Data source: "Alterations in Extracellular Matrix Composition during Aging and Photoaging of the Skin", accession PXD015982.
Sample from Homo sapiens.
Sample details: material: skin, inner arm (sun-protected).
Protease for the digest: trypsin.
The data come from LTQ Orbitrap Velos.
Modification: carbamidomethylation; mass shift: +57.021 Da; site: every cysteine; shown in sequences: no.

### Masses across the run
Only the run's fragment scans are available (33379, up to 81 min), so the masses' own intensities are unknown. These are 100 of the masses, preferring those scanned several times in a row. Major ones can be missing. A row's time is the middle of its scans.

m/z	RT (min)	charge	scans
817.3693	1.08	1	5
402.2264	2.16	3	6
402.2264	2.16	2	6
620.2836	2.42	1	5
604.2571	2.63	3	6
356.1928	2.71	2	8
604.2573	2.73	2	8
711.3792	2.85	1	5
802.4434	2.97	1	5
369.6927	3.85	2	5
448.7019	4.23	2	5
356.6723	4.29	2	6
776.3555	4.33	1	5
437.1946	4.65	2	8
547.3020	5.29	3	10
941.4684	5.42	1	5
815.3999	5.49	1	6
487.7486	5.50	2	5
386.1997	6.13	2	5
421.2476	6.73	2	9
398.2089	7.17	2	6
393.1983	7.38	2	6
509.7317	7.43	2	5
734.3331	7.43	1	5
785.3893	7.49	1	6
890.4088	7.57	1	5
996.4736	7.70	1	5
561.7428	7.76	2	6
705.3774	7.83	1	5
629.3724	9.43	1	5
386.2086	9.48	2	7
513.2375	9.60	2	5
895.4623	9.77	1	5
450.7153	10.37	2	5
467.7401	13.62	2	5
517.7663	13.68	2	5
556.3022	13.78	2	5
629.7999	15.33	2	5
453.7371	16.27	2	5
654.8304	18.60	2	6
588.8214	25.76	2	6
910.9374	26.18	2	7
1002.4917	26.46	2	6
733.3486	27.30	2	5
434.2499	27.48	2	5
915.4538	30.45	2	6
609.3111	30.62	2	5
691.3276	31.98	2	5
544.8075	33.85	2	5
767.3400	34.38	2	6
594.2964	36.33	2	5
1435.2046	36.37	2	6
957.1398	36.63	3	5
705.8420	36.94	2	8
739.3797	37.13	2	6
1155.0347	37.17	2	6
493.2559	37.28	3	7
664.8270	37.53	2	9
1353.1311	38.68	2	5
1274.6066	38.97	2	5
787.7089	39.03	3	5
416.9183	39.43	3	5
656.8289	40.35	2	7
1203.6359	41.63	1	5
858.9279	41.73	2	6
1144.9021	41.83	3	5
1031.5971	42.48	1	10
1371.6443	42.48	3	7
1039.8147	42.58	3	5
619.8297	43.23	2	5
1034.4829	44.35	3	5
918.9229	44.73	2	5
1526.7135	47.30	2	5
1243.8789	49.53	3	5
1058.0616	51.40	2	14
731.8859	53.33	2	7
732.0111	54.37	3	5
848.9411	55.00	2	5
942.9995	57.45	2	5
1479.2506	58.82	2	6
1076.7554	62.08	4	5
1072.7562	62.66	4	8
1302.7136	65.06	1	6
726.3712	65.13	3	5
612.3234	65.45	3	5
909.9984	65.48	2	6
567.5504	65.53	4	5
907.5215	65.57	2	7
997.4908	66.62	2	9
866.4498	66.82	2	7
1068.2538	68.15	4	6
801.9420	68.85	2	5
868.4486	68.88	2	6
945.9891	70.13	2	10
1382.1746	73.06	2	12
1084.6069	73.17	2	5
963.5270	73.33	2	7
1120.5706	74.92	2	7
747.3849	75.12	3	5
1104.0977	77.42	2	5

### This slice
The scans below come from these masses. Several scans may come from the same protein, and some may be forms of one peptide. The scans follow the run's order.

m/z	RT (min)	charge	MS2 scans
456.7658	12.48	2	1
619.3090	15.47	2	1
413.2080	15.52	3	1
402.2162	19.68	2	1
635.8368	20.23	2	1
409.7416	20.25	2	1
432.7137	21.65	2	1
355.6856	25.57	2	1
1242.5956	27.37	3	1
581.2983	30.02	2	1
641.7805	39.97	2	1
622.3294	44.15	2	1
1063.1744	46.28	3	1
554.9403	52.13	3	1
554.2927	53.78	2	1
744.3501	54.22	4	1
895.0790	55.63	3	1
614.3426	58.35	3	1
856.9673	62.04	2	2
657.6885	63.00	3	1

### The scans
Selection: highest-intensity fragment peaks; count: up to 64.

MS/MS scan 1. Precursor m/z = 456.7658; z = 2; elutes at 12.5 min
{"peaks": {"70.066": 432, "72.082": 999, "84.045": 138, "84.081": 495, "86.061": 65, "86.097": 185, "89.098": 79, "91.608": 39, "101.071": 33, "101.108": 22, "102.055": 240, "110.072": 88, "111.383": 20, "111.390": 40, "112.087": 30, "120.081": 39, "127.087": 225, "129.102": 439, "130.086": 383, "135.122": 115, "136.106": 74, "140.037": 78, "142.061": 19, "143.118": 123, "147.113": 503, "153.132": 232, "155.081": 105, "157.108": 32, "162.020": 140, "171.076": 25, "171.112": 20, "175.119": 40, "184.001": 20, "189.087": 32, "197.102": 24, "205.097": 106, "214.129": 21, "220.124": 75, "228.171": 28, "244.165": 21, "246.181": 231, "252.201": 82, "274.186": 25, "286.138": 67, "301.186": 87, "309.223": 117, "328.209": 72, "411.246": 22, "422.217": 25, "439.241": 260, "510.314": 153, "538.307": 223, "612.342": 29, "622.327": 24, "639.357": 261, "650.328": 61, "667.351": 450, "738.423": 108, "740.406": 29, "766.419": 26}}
Possible identities:
#1 RGPQVEVK - confident, 98%
From: Periplakin (PPL, O60437)
Peak annotations: 72.08 imm. V, 147.11 y1, 84.08 imm. K-17, 667.35 b6, 129.10 y1-18, 70.07 imm. P, 130.09 y1-17, 639.36 a6, 439.24 b4, 102.06 imm. E, 246.18 y2, 127.09 int. GP-28, 538.31 b5, 510.31 a5, 84.05 imm. E-18, 738.42 a7, 155.08 int. GP, 220.12 b4(2+), 650.33 b6-17, 101.07 imm. Q, 112.09 imm. R-17, 228.17 y2-18, 766.42 b7, 422.22 b4-17, 197.10 b2-17, 101.11 imm. K, 411.25 a4, 214.13 b2

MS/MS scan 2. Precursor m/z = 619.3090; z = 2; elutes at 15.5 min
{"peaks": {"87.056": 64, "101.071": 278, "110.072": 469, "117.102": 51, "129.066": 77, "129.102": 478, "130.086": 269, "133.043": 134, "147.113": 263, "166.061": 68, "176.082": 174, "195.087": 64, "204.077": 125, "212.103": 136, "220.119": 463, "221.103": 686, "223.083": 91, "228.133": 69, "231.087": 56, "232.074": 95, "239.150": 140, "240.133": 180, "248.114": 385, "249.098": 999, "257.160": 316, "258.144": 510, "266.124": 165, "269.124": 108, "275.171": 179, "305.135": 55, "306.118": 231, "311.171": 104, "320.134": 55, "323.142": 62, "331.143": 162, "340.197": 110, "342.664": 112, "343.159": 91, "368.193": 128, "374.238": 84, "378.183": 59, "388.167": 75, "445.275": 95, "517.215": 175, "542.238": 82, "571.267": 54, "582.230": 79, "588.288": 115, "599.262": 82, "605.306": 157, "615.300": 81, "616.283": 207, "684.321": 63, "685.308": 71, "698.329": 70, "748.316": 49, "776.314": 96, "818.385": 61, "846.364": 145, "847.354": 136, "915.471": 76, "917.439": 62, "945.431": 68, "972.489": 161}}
Possible identities:
#1 QHGPNVCAVQK - confident, 99%
From: Transforming growth factor-beta-induced protein ig-h3 (TGFBI, Q15582)
Peak annotations: 249.10 b2-17, 258.14 y2-17, 129.10 y1-18, 110.07 imm. H, 248.11 b2-18, 257.16 y2-18, 101.07 a1, 130.09 y1-17, 147.11 y1, 306.12 b3-17, 616.28 b6-17, 275.17 y2, 517.22 b5-17, 266.12 b2, 331.14 int. VCA, 972.49 y9, 605.31 y5, 846.36 b8-18, 212.10 int. PN, 847.35 b8-17, 133.04 imm. C(cam), 368.19 int. GPNV, 269.12 int. GPN, 311.17 int. PNV, 776.31 b7-17, 232.07 int. CA, 445.28 y4, 374.24 y3, 542.24 int. PNVCA, 615.30 b6-18, 915.47 y8, 388.17 b7-18(2+), 228.13 int. VQ, 945.43 b9-18, 87.06 imm. N, 195.09 int. HG, 323.14 b3, 305.14 b3-18

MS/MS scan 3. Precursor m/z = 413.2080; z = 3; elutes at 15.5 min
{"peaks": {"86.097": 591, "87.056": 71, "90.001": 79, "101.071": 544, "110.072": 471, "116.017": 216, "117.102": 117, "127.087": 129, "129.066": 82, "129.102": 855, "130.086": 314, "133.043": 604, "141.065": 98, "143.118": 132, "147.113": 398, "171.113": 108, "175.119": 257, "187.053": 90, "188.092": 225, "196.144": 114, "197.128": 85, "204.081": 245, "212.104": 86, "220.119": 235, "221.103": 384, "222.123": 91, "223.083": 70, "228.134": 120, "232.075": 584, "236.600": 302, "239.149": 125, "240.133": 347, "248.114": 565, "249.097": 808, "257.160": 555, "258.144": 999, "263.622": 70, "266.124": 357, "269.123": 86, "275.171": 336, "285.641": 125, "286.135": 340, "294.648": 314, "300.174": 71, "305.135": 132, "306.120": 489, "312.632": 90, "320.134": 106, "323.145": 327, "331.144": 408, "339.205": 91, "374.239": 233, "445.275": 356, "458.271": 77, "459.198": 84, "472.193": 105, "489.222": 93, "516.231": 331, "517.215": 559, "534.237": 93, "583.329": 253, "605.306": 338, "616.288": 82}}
Same neutral mass as scan 2, at another charge and at about the same time. The peaks in common include scan 2's b2, b3, y1, y2, y3, y4 and y5.
Possible identities:
#1 QHGPNVCAVQK - confident, 99%
From: Transforming growth factor-beta-induced protein ig-h3 (TGFBI, Q15582)
Peak annotations: 258.14 y2-17, 129.10 y1-18, 249.10 b2-17, 133.04 imm. C(cam), 232.08 int. CA, 248.11 b2-18, 517.22 b5-17, 257.16 y2-18, 101.07 a1, 306.12 b3-17, 110.07 imm. H, 331.14 int. VCA, 147.11 y1, 266.12 b2, 445.28 y4, 605.31 y5, 275.17 y2, 516.23 b5-18, 323.15 b3, 130.09 y1-17, 204.08 int. CA-28, 374.24 y3, 143.12 int. AV-28, 305.14 b3-18, 228.13 int. VQ, 171.11 int. AV, 534.24 b5, 269.12 int. GPN, 212.10 int. PN, 459.20 int. CAVQ, 616.29 b6-17, 87.06 imm. N

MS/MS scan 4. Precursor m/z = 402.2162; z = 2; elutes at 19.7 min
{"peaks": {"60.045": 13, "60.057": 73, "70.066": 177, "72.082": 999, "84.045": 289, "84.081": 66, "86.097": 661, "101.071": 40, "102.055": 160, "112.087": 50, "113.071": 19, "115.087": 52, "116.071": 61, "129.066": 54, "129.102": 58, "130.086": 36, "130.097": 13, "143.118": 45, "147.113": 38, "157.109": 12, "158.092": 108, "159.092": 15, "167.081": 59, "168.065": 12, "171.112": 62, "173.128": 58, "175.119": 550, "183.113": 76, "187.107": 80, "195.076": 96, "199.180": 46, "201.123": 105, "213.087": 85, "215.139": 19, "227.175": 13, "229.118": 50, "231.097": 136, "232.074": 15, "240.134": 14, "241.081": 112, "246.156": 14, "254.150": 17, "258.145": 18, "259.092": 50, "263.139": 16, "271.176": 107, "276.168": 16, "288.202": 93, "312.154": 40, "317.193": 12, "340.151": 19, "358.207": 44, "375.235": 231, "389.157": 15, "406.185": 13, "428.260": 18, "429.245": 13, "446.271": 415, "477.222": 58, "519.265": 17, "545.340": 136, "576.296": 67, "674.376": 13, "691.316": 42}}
Possible identities:
#1 EEVASLR - confident, 99%
From: Periplakin (PPL, O60437)
Peak annotations: 72.08 imm. V, 86.10 imm. L/I, 175.12 y1, 446.27 y4, 84.05 imm. E-18, 375.24 y3, 102.06 a1, 545.34 y5, 231.10 a2, 241.08 b2-18, 158.09 y1-17, 271.18 y2-17, 201.12 int. SL, 288.20 y2, 183.11 int. SL-18, 171.11 int. VA, 173.13 int. SL-28, 112.09 imm. R-17, 229.12 int. EV, 259.09 b2, 143.12 int. VA-28, 358.21 y3-17, 340.15 b3-18, 428.26 y4-18, 258.15 int. VAS, 240.13 int. VAS-18, 429.25 y4-17, 60.05 imm. S, 674.38 y6, 157.11 y1-18

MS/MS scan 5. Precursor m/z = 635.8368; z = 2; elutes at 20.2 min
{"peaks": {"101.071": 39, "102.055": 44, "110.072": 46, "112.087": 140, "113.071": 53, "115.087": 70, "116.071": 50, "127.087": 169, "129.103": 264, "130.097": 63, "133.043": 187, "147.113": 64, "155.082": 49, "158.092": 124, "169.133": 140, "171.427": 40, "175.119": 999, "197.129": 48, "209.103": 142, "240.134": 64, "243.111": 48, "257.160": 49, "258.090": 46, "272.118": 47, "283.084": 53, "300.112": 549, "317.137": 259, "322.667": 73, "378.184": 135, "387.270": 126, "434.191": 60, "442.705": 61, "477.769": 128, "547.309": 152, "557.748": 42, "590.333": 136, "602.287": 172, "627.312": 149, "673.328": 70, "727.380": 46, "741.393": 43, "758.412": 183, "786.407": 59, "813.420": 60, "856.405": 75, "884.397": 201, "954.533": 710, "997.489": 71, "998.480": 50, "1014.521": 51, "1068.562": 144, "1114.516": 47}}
Possible identities:
#1 CRPVNQEIVR - confident, 99%
From: Basement membrane-specific heparan sulfate proteoglycan core protein (HSPG2, P98160)
Peak annotations: 175.12 y1, 954.53 y8, 300.11 b2-17, 317.14 b2, 884.40 b7, 133.04 a1, 758.41 y6, 547.31 y9-17(2+), 112.09 imm. R-17, 169.13 int. PV-28, 378.18 b6(2+), 477.77 y8(2+), 387.27 y3, 158.09 y1-17, 856.41 a7, 997.49 b8, 442.71 b7(2+), 434.19 b7-17(2+), 257.16 y2-17, 197.13 int. PV, 102.06 imm. E, 741.39 y6-17, 101.07 imm. Q

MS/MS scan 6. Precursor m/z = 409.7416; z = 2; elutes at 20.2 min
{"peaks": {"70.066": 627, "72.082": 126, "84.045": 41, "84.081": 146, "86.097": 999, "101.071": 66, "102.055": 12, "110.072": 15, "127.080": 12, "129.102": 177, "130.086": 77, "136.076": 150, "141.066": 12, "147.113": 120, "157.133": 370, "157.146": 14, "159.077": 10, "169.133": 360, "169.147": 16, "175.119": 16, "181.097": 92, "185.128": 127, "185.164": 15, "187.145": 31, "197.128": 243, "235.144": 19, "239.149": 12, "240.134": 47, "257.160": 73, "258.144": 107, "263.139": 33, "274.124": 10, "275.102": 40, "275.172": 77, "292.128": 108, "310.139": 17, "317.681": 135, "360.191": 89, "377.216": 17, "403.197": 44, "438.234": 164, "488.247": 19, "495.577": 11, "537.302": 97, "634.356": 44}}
Possible identities:
#1 LAPVYQK - confident, 99%
From: Transforming growth factor-beta-induced protein ig-h3 (TGFBI, Q15582)
Peak annotations: 86.10 imm. L/I, 70.07 imm. P, 157.13 a2, 169.13 int. PV-28, 197.13 int. PV, 129.10 y1-18, 438.23 y3, 136.08 imm. Y, 84.08 imm. K-17, 317.68 y5(2+), 185.13 b2, 72.08 imm. V, 147.11 y1, 292.13 int. YQ, 258.14 y2-17, 537.30 y4, 360.19 int. PVY, 130.09 y1-17, 275.17 y2, 257.16 y2-18, 101.07 imm. Q, 634.36 y5, 84.05 imm. Q-17, 263.14 int. VY, 235.14 int. VY-28, 488.25 int. PVYQ

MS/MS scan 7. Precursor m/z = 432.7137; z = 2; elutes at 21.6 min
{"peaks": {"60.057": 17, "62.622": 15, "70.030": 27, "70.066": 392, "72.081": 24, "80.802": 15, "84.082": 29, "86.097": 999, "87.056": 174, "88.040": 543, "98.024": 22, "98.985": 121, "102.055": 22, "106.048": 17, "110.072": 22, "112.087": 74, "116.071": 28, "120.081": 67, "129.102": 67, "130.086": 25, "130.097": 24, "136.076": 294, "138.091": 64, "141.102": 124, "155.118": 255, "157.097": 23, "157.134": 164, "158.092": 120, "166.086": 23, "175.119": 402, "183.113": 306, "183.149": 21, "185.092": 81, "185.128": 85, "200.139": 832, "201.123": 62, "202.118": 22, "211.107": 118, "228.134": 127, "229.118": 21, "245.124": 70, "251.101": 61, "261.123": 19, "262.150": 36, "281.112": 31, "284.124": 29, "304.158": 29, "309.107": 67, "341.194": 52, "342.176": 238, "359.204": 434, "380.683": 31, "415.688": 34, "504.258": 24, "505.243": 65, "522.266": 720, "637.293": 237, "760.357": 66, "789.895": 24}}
Possible identities:
#1 NLDYPSR - confident, 99%
From: Periplakin (PPL, O60437)
Peak annotations: 86.10 imm. L/I, 200.14 a2, 522.27 y4, 88.04 imm. D, 359.20 y3, 175.12 y1, 70.07 imm. P, 136.08 imm. Y, 342.18 y3-17, 637.29 y5, 87.06 a1, 228.13 b2, 158.09 y1-17, 211.11 b2-17, 185.09 int. PS, 112.09 imm. R-17, 245.12 y2-17, 505.24 y4-17, 201.12 int. LD-28, 341.19 y3-18, 262.15 y2, 504.26 y4-18, 157.10 int. PS-28, 229.12 int. LD, 261.12 int. YP

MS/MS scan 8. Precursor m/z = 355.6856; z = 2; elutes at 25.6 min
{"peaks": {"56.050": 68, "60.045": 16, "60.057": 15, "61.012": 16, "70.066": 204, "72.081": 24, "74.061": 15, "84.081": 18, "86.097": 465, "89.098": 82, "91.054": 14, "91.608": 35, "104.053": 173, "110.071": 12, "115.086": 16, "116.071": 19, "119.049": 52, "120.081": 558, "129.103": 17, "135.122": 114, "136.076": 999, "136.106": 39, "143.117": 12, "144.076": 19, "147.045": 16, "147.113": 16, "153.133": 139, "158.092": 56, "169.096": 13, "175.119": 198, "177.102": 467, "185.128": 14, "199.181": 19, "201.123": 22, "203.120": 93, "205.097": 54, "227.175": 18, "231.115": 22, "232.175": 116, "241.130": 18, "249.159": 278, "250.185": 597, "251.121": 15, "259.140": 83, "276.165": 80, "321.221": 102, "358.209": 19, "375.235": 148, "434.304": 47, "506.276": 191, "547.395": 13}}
Possible identities: unidentified

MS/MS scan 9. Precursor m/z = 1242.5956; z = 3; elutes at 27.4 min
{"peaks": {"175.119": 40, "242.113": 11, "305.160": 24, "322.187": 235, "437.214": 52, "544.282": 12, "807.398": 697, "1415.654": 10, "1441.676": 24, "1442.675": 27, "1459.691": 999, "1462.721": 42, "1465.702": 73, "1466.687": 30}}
Possible identities:
#1 NFAGNRFSDHVALLSVFQAWDDARM(+15.99)GGEEAEIR isolated at M+1 - doubtful, 15%
#2 FLQKDIFEIGAFNWEIMESLKCSDLEGSDFR isolated at M+1 - doubtful, 15%
#3 NFAGNRFSDHVALLSVFQAW(+15.99)DDARMGGEEAEIR isolated at M+1 - doubtful, 5%
From: ATP-dependent RNA helicase A (DHX9, Q08211), if the peptide is right
Peak annotations (first sequence): 1459.69 y26(2+), 807.40 b7, 175.12 y1, 305.16 a3

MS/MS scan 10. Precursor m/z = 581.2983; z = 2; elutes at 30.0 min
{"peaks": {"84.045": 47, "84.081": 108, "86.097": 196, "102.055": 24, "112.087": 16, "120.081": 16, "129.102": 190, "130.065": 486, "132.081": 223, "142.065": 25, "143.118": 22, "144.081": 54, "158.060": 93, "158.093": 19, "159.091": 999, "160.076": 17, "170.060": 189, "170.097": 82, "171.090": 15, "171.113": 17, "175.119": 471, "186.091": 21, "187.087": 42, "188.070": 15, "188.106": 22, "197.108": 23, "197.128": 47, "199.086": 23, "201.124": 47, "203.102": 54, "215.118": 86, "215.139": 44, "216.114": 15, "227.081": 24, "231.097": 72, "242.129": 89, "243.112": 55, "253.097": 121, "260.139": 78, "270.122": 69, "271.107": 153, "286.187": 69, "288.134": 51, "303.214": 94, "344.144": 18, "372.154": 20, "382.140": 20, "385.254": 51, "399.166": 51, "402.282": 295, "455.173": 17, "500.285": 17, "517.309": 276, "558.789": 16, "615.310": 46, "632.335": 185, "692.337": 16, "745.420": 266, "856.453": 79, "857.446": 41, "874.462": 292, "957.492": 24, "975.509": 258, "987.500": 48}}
Possible identities:
#1 WTELDDVKR - confident, 99%
From: Collagen alpha-1(XVII) chain (COL17A1, Q9UMD9)
Peak annotations: 159.09 imm. W, 175.12 y1, 402.28 y3, 874.46 y7, 517.31 y4, 745.42 y6, 975.51 y8, 86.10 imm. L/I, 632.34 y5, 84.08 imm. K-17, 303.21 y2, 856.45 y7-18, 260.14 a2, 231.10 int. TE, 270.12 b2-18, 286.19 y2-17, 203.10 int. TE-28, 399.17 b3-18, 385.25 y3-17, 288.13 b2, 84.05 imm. E-18, 615.31 y5-17, 957.49 y8-18, 102.06 imm. E, 158.09 y1-17, 344.14 int. LDD, 500.29 y4-17, 112.09 imm. R-17

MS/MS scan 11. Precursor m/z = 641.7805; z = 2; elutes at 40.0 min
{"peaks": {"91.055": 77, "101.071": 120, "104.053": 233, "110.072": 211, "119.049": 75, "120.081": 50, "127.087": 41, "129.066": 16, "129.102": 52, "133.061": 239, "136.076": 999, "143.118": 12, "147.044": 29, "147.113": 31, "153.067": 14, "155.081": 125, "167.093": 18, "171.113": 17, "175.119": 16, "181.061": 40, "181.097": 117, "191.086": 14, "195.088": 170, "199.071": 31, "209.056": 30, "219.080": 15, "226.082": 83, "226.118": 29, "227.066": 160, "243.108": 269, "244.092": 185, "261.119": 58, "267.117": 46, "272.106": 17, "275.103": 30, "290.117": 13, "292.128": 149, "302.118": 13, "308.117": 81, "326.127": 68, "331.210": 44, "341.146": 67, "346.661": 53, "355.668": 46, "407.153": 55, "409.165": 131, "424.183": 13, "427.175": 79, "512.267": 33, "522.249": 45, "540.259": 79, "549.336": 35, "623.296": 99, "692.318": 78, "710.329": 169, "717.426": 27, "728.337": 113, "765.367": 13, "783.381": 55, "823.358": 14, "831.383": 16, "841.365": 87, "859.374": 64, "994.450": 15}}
Possible identities:
#1 HGMTLTSMYQN - confident, 99%
From: Transforming growth factor-beta-induced protein ig-h3 (TGFBI, Q15582)
Peak annotations: 136.08 imm. Y, 243.11 y2-18, 133.06 y1, 104.05 imm. M, 110.07 imm. H, 244.09 y2-17, 195.09 b2, 710.33 b7-18, 292.13 int. YQ, 409.17 b4-18, 101.07 imm. Q, 728.34 b7, 623.30 b6-18, 841.37 b8-18, 308.12 b3-18, 427.18 b4, 540.26 b5, 326.13 b3, 859.37 b8, 261.12 y2, 407.15 y3-17, 355.67 b7-18(2+), 522.25 b5-18, 512.27 a5, 167.09 a2, 272.11 int. GMT-18, 831.38 a8, 219.08 int. SM, 191.09 int. SM-28, 424.18 y3, 290.12 int. GMT

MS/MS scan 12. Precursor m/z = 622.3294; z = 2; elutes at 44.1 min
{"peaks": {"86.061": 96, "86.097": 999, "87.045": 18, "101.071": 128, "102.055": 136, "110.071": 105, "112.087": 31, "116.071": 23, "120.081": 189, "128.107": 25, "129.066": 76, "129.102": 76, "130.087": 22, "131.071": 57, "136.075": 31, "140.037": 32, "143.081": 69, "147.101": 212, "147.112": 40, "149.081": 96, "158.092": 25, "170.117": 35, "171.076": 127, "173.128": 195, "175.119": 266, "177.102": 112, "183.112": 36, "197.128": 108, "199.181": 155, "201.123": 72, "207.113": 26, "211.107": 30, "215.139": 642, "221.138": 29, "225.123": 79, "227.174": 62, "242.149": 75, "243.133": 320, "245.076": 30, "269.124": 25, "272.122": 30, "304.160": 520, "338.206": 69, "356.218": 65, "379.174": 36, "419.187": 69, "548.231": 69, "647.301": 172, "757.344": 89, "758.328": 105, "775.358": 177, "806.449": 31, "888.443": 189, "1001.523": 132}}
Possible identities:
#1 EILLQVEDER - confident, 99%
From: Myosin-11 (MYH11, P35749)
Peak annotations: 86.10 imm. L/I, 215.14 a2, 304.16 y2, 243.13 b2, 175.12 y1, 888.44 y7, 775.36 y6, 647.30 y5, 199.18 int. IL-28, 102.06 a1, 1001.52 y8, 101.07 imm. Q, 758.33 y6-17, 757.34 y6-18, 225.12 b2-18, 242.15 int. LQ, 419.19 y3, 548.23 y4, 338.21 b3-18, 356.22 b3, 227.17 int. IL, 379.17 y6-18(2+), 112.09 imm. R-17, 245.08 int. ED, 158.09 y1-17

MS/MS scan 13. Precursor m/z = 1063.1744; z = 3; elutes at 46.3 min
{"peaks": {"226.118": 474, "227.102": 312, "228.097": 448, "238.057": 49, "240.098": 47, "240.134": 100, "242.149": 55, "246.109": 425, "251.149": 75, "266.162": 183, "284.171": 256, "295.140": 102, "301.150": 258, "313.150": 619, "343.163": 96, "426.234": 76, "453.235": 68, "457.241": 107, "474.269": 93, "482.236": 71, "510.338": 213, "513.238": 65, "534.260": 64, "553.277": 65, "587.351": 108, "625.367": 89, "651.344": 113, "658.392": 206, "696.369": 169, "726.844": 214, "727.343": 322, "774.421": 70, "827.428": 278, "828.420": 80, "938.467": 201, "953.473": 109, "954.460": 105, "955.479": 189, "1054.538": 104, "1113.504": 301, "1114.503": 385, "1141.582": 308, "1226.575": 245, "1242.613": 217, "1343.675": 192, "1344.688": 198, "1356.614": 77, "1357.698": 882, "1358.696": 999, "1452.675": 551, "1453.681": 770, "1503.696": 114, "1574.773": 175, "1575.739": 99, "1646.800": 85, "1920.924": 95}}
Possible identities:
#1 NMPQSPAAVNTGVSTSAACTTSVQSDDLLHK - fairly confident, 90%
From: Collagen alpha-1(XVII) chain (COL17A1, Q9UMD9)
Peak annotations: 1141.58 y10, 827.43 y7, 284.17 y2, 1242.61 y11, 510.34 y4, 938.47 y8-17, 1344.69 y12+i, 1343.68 y12, 955.48 y8, 266.16 y2-18, 1574.77 y14, 1503.70 y13, 1054.54 y9, 1920.92 y18, 625.37 y5

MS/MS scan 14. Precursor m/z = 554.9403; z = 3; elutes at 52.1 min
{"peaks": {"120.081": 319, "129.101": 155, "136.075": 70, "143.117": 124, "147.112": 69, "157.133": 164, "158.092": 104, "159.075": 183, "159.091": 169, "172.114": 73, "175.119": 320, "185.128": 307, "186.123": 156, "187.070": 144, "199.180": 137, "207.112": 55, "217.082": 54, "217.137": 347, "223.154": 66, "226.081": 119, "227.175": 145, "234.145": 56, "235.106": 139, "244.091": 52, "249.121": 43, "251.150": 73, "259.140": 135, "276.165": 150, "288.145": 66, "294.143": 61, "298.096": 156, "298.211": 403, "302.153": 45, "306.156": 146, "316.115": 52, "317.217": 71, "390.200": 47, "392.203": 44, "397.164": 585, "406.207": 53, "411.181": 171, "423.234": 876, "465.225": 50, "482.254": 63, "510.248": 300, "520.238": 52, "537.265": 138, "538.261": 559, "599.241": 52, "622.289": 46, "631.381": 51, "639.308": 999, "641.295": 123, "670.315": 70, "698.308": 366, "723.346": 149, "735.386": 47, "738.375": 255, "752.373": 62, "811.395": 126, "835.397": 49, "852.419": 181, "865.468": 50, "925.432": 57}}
Possible identities:
#1 VCHLMGINVTDFTR - confident, 99%
From: Myosin-11 (MYH11, P35749)
Peak annotations: 639.31 y5, 423.23 y3, 397.16 b3, 538.26 y4, 698.31 b6, 175.12 y1, 120.08 imm. F, 510.25 b4, 738.38 y6, 852.42 y7, 411.18 int. CHL, 298.10 int. CH, 276.17 y2, 259.14 y2-17, 811.40 b7, 641.30 b5, 158.09 y1-17, 251.15 int. HL, 670.32 a6, 223.15 int. HL-28, 482.25 a4, 925.43 b8, 217.08 int. TD, 835.40 y7-17, 302.15 int. LMG, 249.12 int. FT

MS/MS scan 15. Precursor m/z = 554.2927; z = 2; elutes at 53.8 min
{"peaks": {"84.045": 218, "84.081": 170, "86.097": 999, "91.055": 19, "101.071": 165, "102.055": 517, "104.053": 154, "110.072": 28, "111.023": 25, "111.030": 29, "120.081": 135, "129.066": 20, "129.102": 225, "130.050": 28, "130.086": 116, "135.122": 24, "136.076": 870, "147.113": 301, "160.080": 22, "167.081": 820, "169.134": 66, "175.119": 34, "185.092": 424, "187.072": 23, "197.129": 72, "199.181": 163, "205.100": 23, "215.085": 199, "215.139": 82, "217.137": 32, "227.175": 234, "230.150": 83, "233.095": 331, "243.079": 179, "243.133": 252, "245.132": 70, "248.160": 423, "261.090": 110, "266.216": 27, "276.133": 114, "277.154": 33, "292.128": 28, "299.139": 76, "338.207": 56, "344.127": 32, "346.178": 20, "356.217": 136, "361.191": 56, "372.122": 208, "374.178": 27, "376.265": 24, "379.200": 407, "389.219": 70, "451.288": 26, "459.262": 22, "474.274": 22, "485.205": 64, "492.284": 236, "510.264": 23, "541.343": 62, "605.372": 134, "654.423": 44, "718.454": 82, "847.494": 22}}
Possible identities:
#1 EMELLIMTK - confident, 99%
From: Collagen alpha-1(XVII) chain (COL17A1, Q9UMD9)
Peak annotations: 86.10 imm. L/I, 102.06 a1, 248.16 y2, 379.20 y3, 233.10 a2, 147.11 y1, 243.13 int. EL, 492.28 y4, 227.18 int. LL, 129.10 y1-18, 84.05 imm. E-18, 372.12 b3-18, 243.08 b2-18, 84.08 imm. K-17, 199.18 int. LL-28, 104.05 imm. M, 356.22 int. ELL, 605.37 y5, 130.09 y1-17, 261.09 b2, 230.15 y2-18, 215.14 int. EL-28, 718.45 y6, 245.13 int. IM, 485.21 b4-18, 338.21 int. ELL-18, 361.19 y3-18, 217.14 int. IM-28, 847.49 y7, 474.27 y4-18, 459.26 int. LIMT, 346.18 int. IMT

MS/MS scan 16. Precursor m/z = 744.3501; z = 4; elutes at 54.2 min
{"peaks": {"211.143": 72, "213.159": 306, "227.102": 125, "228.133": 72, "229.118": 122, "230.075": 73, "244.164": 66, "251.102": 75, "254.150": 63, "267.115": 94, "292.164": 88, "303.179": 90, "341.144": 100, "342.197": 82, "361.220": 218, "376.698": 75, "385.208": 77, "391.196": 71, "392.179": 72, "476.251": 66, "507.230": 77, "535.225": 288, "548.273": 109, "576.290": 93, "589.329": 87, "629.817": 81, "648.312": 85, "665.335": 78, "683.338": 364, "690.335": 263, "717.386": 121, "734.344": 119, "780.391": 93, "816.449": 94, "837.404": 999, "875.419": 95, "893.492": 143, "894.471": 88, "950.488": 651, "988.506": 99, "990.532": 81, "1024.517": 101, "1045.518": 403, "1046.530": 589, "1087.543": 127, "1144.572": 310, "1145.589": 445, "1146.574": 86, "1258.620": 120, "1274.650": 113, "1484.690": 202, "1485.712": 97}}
Possible identities:
#1 YKVEYPIMYSTDPENGHIFNCIQR - confident, 99%
From: Glutathione S-transferase 3, mitochondrial (MGST3, O14880)
Peak annotations: 837.40 y6, 950.49 y7, 683.34 b5, 1144.57 y9, 535.23 int. PENGH, 690.34 y5, 1484.69 y12, 893.49 b7, 1087.54 y8, 227.10 int. PE, 229.12 int. VE, 1258.62 y10, 734.34 y12-17(2+), 1024.52 b8, 341.14 int. PEN, 780.39 b6, 576.29 y4, 303.18 y2, 292.16 b2, 648.31 int. PENGHI, 629.82 y10(2+), 665.34 b5-18, 251.10 int. YS, 211.14 int. PI, 392.18 int. VEY
Probable second peptide in the scan: LVEVGGDVQLDSVR (2+), giving 213.16 b2, 361.22 y3, 589.33 y5, 717.39 y6, 988.51 y9

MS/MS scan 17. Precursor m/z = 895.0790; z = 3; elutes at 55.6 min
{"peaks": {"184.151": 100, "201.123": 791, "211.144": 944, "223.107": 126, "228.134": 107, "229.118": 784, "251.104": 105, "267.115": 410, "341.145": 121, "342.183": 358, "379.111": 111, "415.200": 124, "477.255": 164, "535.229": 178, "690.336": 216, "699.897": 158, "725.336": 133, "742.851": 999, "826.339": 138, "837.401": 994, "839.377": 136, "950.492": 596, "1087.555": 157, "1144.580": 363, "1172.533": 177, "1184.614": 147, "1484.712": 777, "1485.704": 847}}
Relative to scan 16, the neutral mass is about 291.16 Da lighter. Recurring here: that scan's y5, y6, y7, y8, y9 and y12.
Possible identities:
#1 VEYPIMYSTDPENGHIFNCIQR - fairly confident, 90%
From: Glutathione S-transferase 3, mitochondrial (MGST3, O14880)
Peak annotations: 742.85 y12(2+), 837.40 y6, 211.14 int. PI, 1485.70 y12+i, 201.12 a2, 229.12 b2, 1484.71 y12, 950.49 y7, 1144.58 y9, 342.18 int. PIM, 690.34 y5, 535.23 int. PENGH, 1087.56 y8, 223.11 int. YS-28, 341.15 int. PEN, 251.10 int. YS

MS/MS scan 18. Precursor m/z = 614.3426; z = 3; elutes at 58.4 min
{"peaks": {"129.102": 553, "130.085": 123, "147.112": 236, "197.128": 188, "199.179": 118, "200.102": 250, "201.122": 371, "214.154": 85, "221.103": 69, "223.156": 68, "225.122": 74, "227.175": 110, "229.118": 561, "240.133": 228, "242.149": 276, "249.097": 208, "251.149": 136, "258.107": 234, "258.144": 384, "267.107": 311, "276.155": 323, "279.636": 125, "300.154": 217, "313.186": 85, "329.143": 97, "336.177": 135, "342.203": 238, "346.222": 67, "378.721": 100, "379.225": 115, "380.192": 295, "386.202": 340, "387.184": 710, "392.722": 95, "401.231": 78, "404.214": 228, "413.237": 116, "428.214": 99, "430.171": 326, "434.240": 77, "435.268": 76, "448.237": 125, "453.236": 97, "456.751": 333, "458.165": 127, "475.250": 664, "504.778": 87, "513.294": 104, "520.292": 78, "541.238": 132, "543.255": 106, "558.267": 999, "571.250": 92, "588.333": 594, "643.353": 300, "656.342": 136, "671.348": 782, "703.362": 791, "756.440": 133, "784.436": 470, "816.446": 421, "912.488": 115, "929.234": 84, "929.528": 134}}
Possible identities:
#1 KYEHLLQLLDLAQEK - confident, 99%
From: Periplakin (PPL, O60437)
Peak annotations: 558.27 b4, 703.36 y6, 671.35 b5, 387.18 y3-17, 475.25 y4, 588.33 y5, 229.12 int. LD, 129.10 y1-18, 784.44 b6, 816.45 y7, 258.14 y2-18, 201.12 int. LD-28, 386.20 y3-18, 456.75 b7(2+), 430.17 int. YEH, 276.16 y2, 267.11 int. EH, 643.35 a5, 380.19 int. EHL, 242.15 int. LQ, 200.10 int. AQ, 342.20 int. LLD, 147.11 y1, 258.11 int. QE, 404.21 y3, 300.15 int. DLA, 249.10 int. EH-18, 251.15 int. HL, 336.18 b5(2+), 929.53 y8, 756.44 a6, 541.24 b4-17, 448.24 b7-17(2+), 279.64 b4(2+), 130.09 y1-17, 199.18 int. LL-28, 413.24 int. LDLA, 912.49 b7, 227.18 int. LL, 543.26 int. YEHL, 513.29 b8(2+), 428.21 int. DLAQ, 329.14 int. AQE, 392.72 b6(2+), 504.78 b8-17(2+), 313.19 int. LAQ, 214.15 int. LQ-28, 520.29 y9-18(2+), 223.16 int. HL-28

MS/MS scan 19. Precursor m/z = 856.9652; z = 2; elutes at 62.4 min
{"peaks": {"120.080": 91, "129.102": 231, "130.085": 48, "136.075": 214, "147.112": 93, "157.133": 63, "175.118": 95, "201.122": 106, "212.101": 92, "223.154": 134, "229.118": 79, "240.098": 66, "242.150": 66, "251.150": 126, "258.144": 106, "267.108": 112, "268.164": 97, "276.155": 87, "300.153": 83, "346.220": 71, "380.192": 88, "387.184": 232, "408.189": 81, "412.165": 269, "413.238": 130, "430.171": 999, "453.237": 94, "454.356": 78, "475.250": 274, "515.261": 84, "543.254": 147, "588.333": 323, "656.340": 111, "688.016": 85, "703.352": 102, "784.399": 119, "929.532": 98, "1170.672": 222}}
Against scan 18, the neutral mass is about 128.09 Da lighter. Shared peaks include that scan's y1, y2, y4, y5 and y8. Moved by the same mass: scan 18's b4 to 430.17 (b3 here), b5 to 543.25 (b4 here), b6 to 656.34 (b5 here), b7 to 784.40 (b6 here).
Possible identities:
#1 YEHLLQLLDLAQEK - confident, 99%
From: Periplakin (PPL, O60437)
Peak annotations: 430.17 b3, 588.33 y5, 475.25 y4, 412.17 b3-18, 387.18 y3-17, 129.10 y1-18, 1170.67 y10, 136.08 imm. Y, 543.25 b4, 223.15 int. HL-28, 413.24 int. LDLA, 251.15 int. HL, 784.40 b6, 267.11 int. EH, 656.34 b5, 258.14 y2-18, 201.12 int. LD-28, 929.53 y8, 147.11 y1, 380.19 int. EHL, 276.16 y2, 515.26 a4, 300.15 int. DLA, 229.12 int. LD, 242.15 int. LQ, 130.09 y1-17

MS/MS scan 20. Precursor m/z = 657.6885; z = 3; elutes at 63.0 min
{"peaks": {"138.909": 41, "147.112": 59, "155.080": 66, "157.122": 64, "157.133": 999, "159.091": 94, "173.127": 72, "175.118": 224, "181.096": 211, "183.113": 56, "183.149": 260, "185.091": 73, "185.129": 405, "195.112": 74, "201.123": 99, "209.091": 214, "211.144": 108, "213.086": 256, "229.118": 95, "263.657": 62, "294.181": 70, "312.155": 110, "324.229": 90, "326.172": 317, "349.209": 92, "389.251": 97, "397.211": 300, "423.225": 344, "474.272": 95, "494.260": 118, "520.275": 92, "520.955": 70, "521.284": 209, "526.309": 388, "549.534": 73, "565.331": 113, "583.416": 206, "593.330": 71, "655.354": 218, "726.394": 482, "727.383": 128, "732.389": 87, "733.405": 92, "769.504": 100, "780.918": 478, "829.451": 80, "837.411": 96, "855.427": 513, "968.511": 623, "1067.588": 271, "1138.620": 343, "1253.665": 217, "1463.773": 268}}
Possible identities:
#1 AIEPPPLDAVIEAEHTLR - confident, 99%
From: ATP-dependent RNA helicase A (DHX9, Q08211)
Peak annotations: 157.13 a2, 968.51 y8, 855.43 y7, 726.39 y6, 780.92 y14(2+), 185.13 b2, 526.31 y4, 423.23 int. PPLD, 1138.62 y10, 326.17 int. PLD, 397.21 int. PLDA, 1067.59 y9, 1463.77 y13, 183.15 int. PL-28, 175.12 y1, 655.35 y5, 1253.67 y11, 494.26 int. PPLDA, 211.14 int. PL, 201.12 int. LD-28, 389.25 y3, 837.41 y7-18, 229.12 int. LD, 520.28 int. PPPLD, 732.39 y13(2+), 829.45 y15(2+), 195.11 int. PP, 593.33 int. PPLDAV, 263.66 y4(2+)

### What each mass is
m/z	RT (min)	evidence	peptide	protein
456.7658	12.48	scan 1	RGPQVEVK	PPL
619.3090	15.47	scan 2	QHGPNVCAVQK	TGFBI
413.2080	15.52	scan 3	QHGPNVCAVQK	TGFBI
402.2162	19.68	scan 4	EEVASLR	PPL
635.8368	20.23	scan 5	CRPVNQEIVR	HSPG2
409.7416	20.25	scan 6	LAPVYQK	TGFBI
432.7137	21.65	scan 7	NLDYPSR	PPL
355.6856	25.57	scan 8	not assigned	-
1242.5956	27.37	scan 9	NFAGNRFSDHVALLSVFQAWDDARM(+15.99)GGEEAEIR isolated at M+1 (only a guess)	DHX9, if the peptide is right
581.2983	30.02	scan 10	WTELDDVKR	COL17A1
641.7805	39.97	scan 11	HGMTLTSMYQN	TGFBI
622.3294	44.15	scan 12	EILLQVEDER	MYH11
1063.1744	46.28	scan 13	NMPQSPAAVNTGVSTSAACTTSVQSDDLLHK	COL17A1
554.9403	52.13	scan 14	VCHLMGINVTDFTR	MYH11
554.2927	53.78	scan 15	EMELLIMTK	COL17A1
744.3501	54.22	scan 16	YKVEYPIMYSTDPENGHIFNCIQR	MGST3
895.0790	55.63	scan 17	VEYPIMYSTDPENGHIFNCIQR	MGST3
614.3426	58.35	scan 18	KYEHLLQLLDLAQEK	PPL
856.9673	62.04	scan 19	YEHLLQLLDLAQEK	PPL
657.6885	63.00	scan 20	AIEPPPLDAVIEAEHTLR	DHX9

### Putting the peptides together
- Scans 1, 4, 7, 18 and 19: 5 peptides of Periplakin (PPL, O60437). These scans cover residues 245-251, 596-610, 1222-1229 and 1306-1312 of its 1756 residues.
- Scans 2, 3, 6 and 11: 3 peptides of Transforming growth factor-beta-induced protein ig-h3 (TGFBI, Q15582). These scans cover residues 43-53, 187-197 and 670-676 of its 683 residues.
- Scans 10, 13 and 15: 3 peptides of Collagen alpha-1(XVII) chain (COL17A1, Q9UMD9). These scans cover residues 155-163, 310-340 and 357-365 of its 1497 residues.
- Scans 12 and 14: 2 peptides of Myosin-11 (MYH11, P35749). These scans cover residues 381-394 and 1853-1862 of its 1972 residues.
- Scans 16 and 17: 2 peptides of Glutathione S-transferase 3, mitochondrial (MGST3, O14880). These scans cover residues 36-59 of its 152 residues.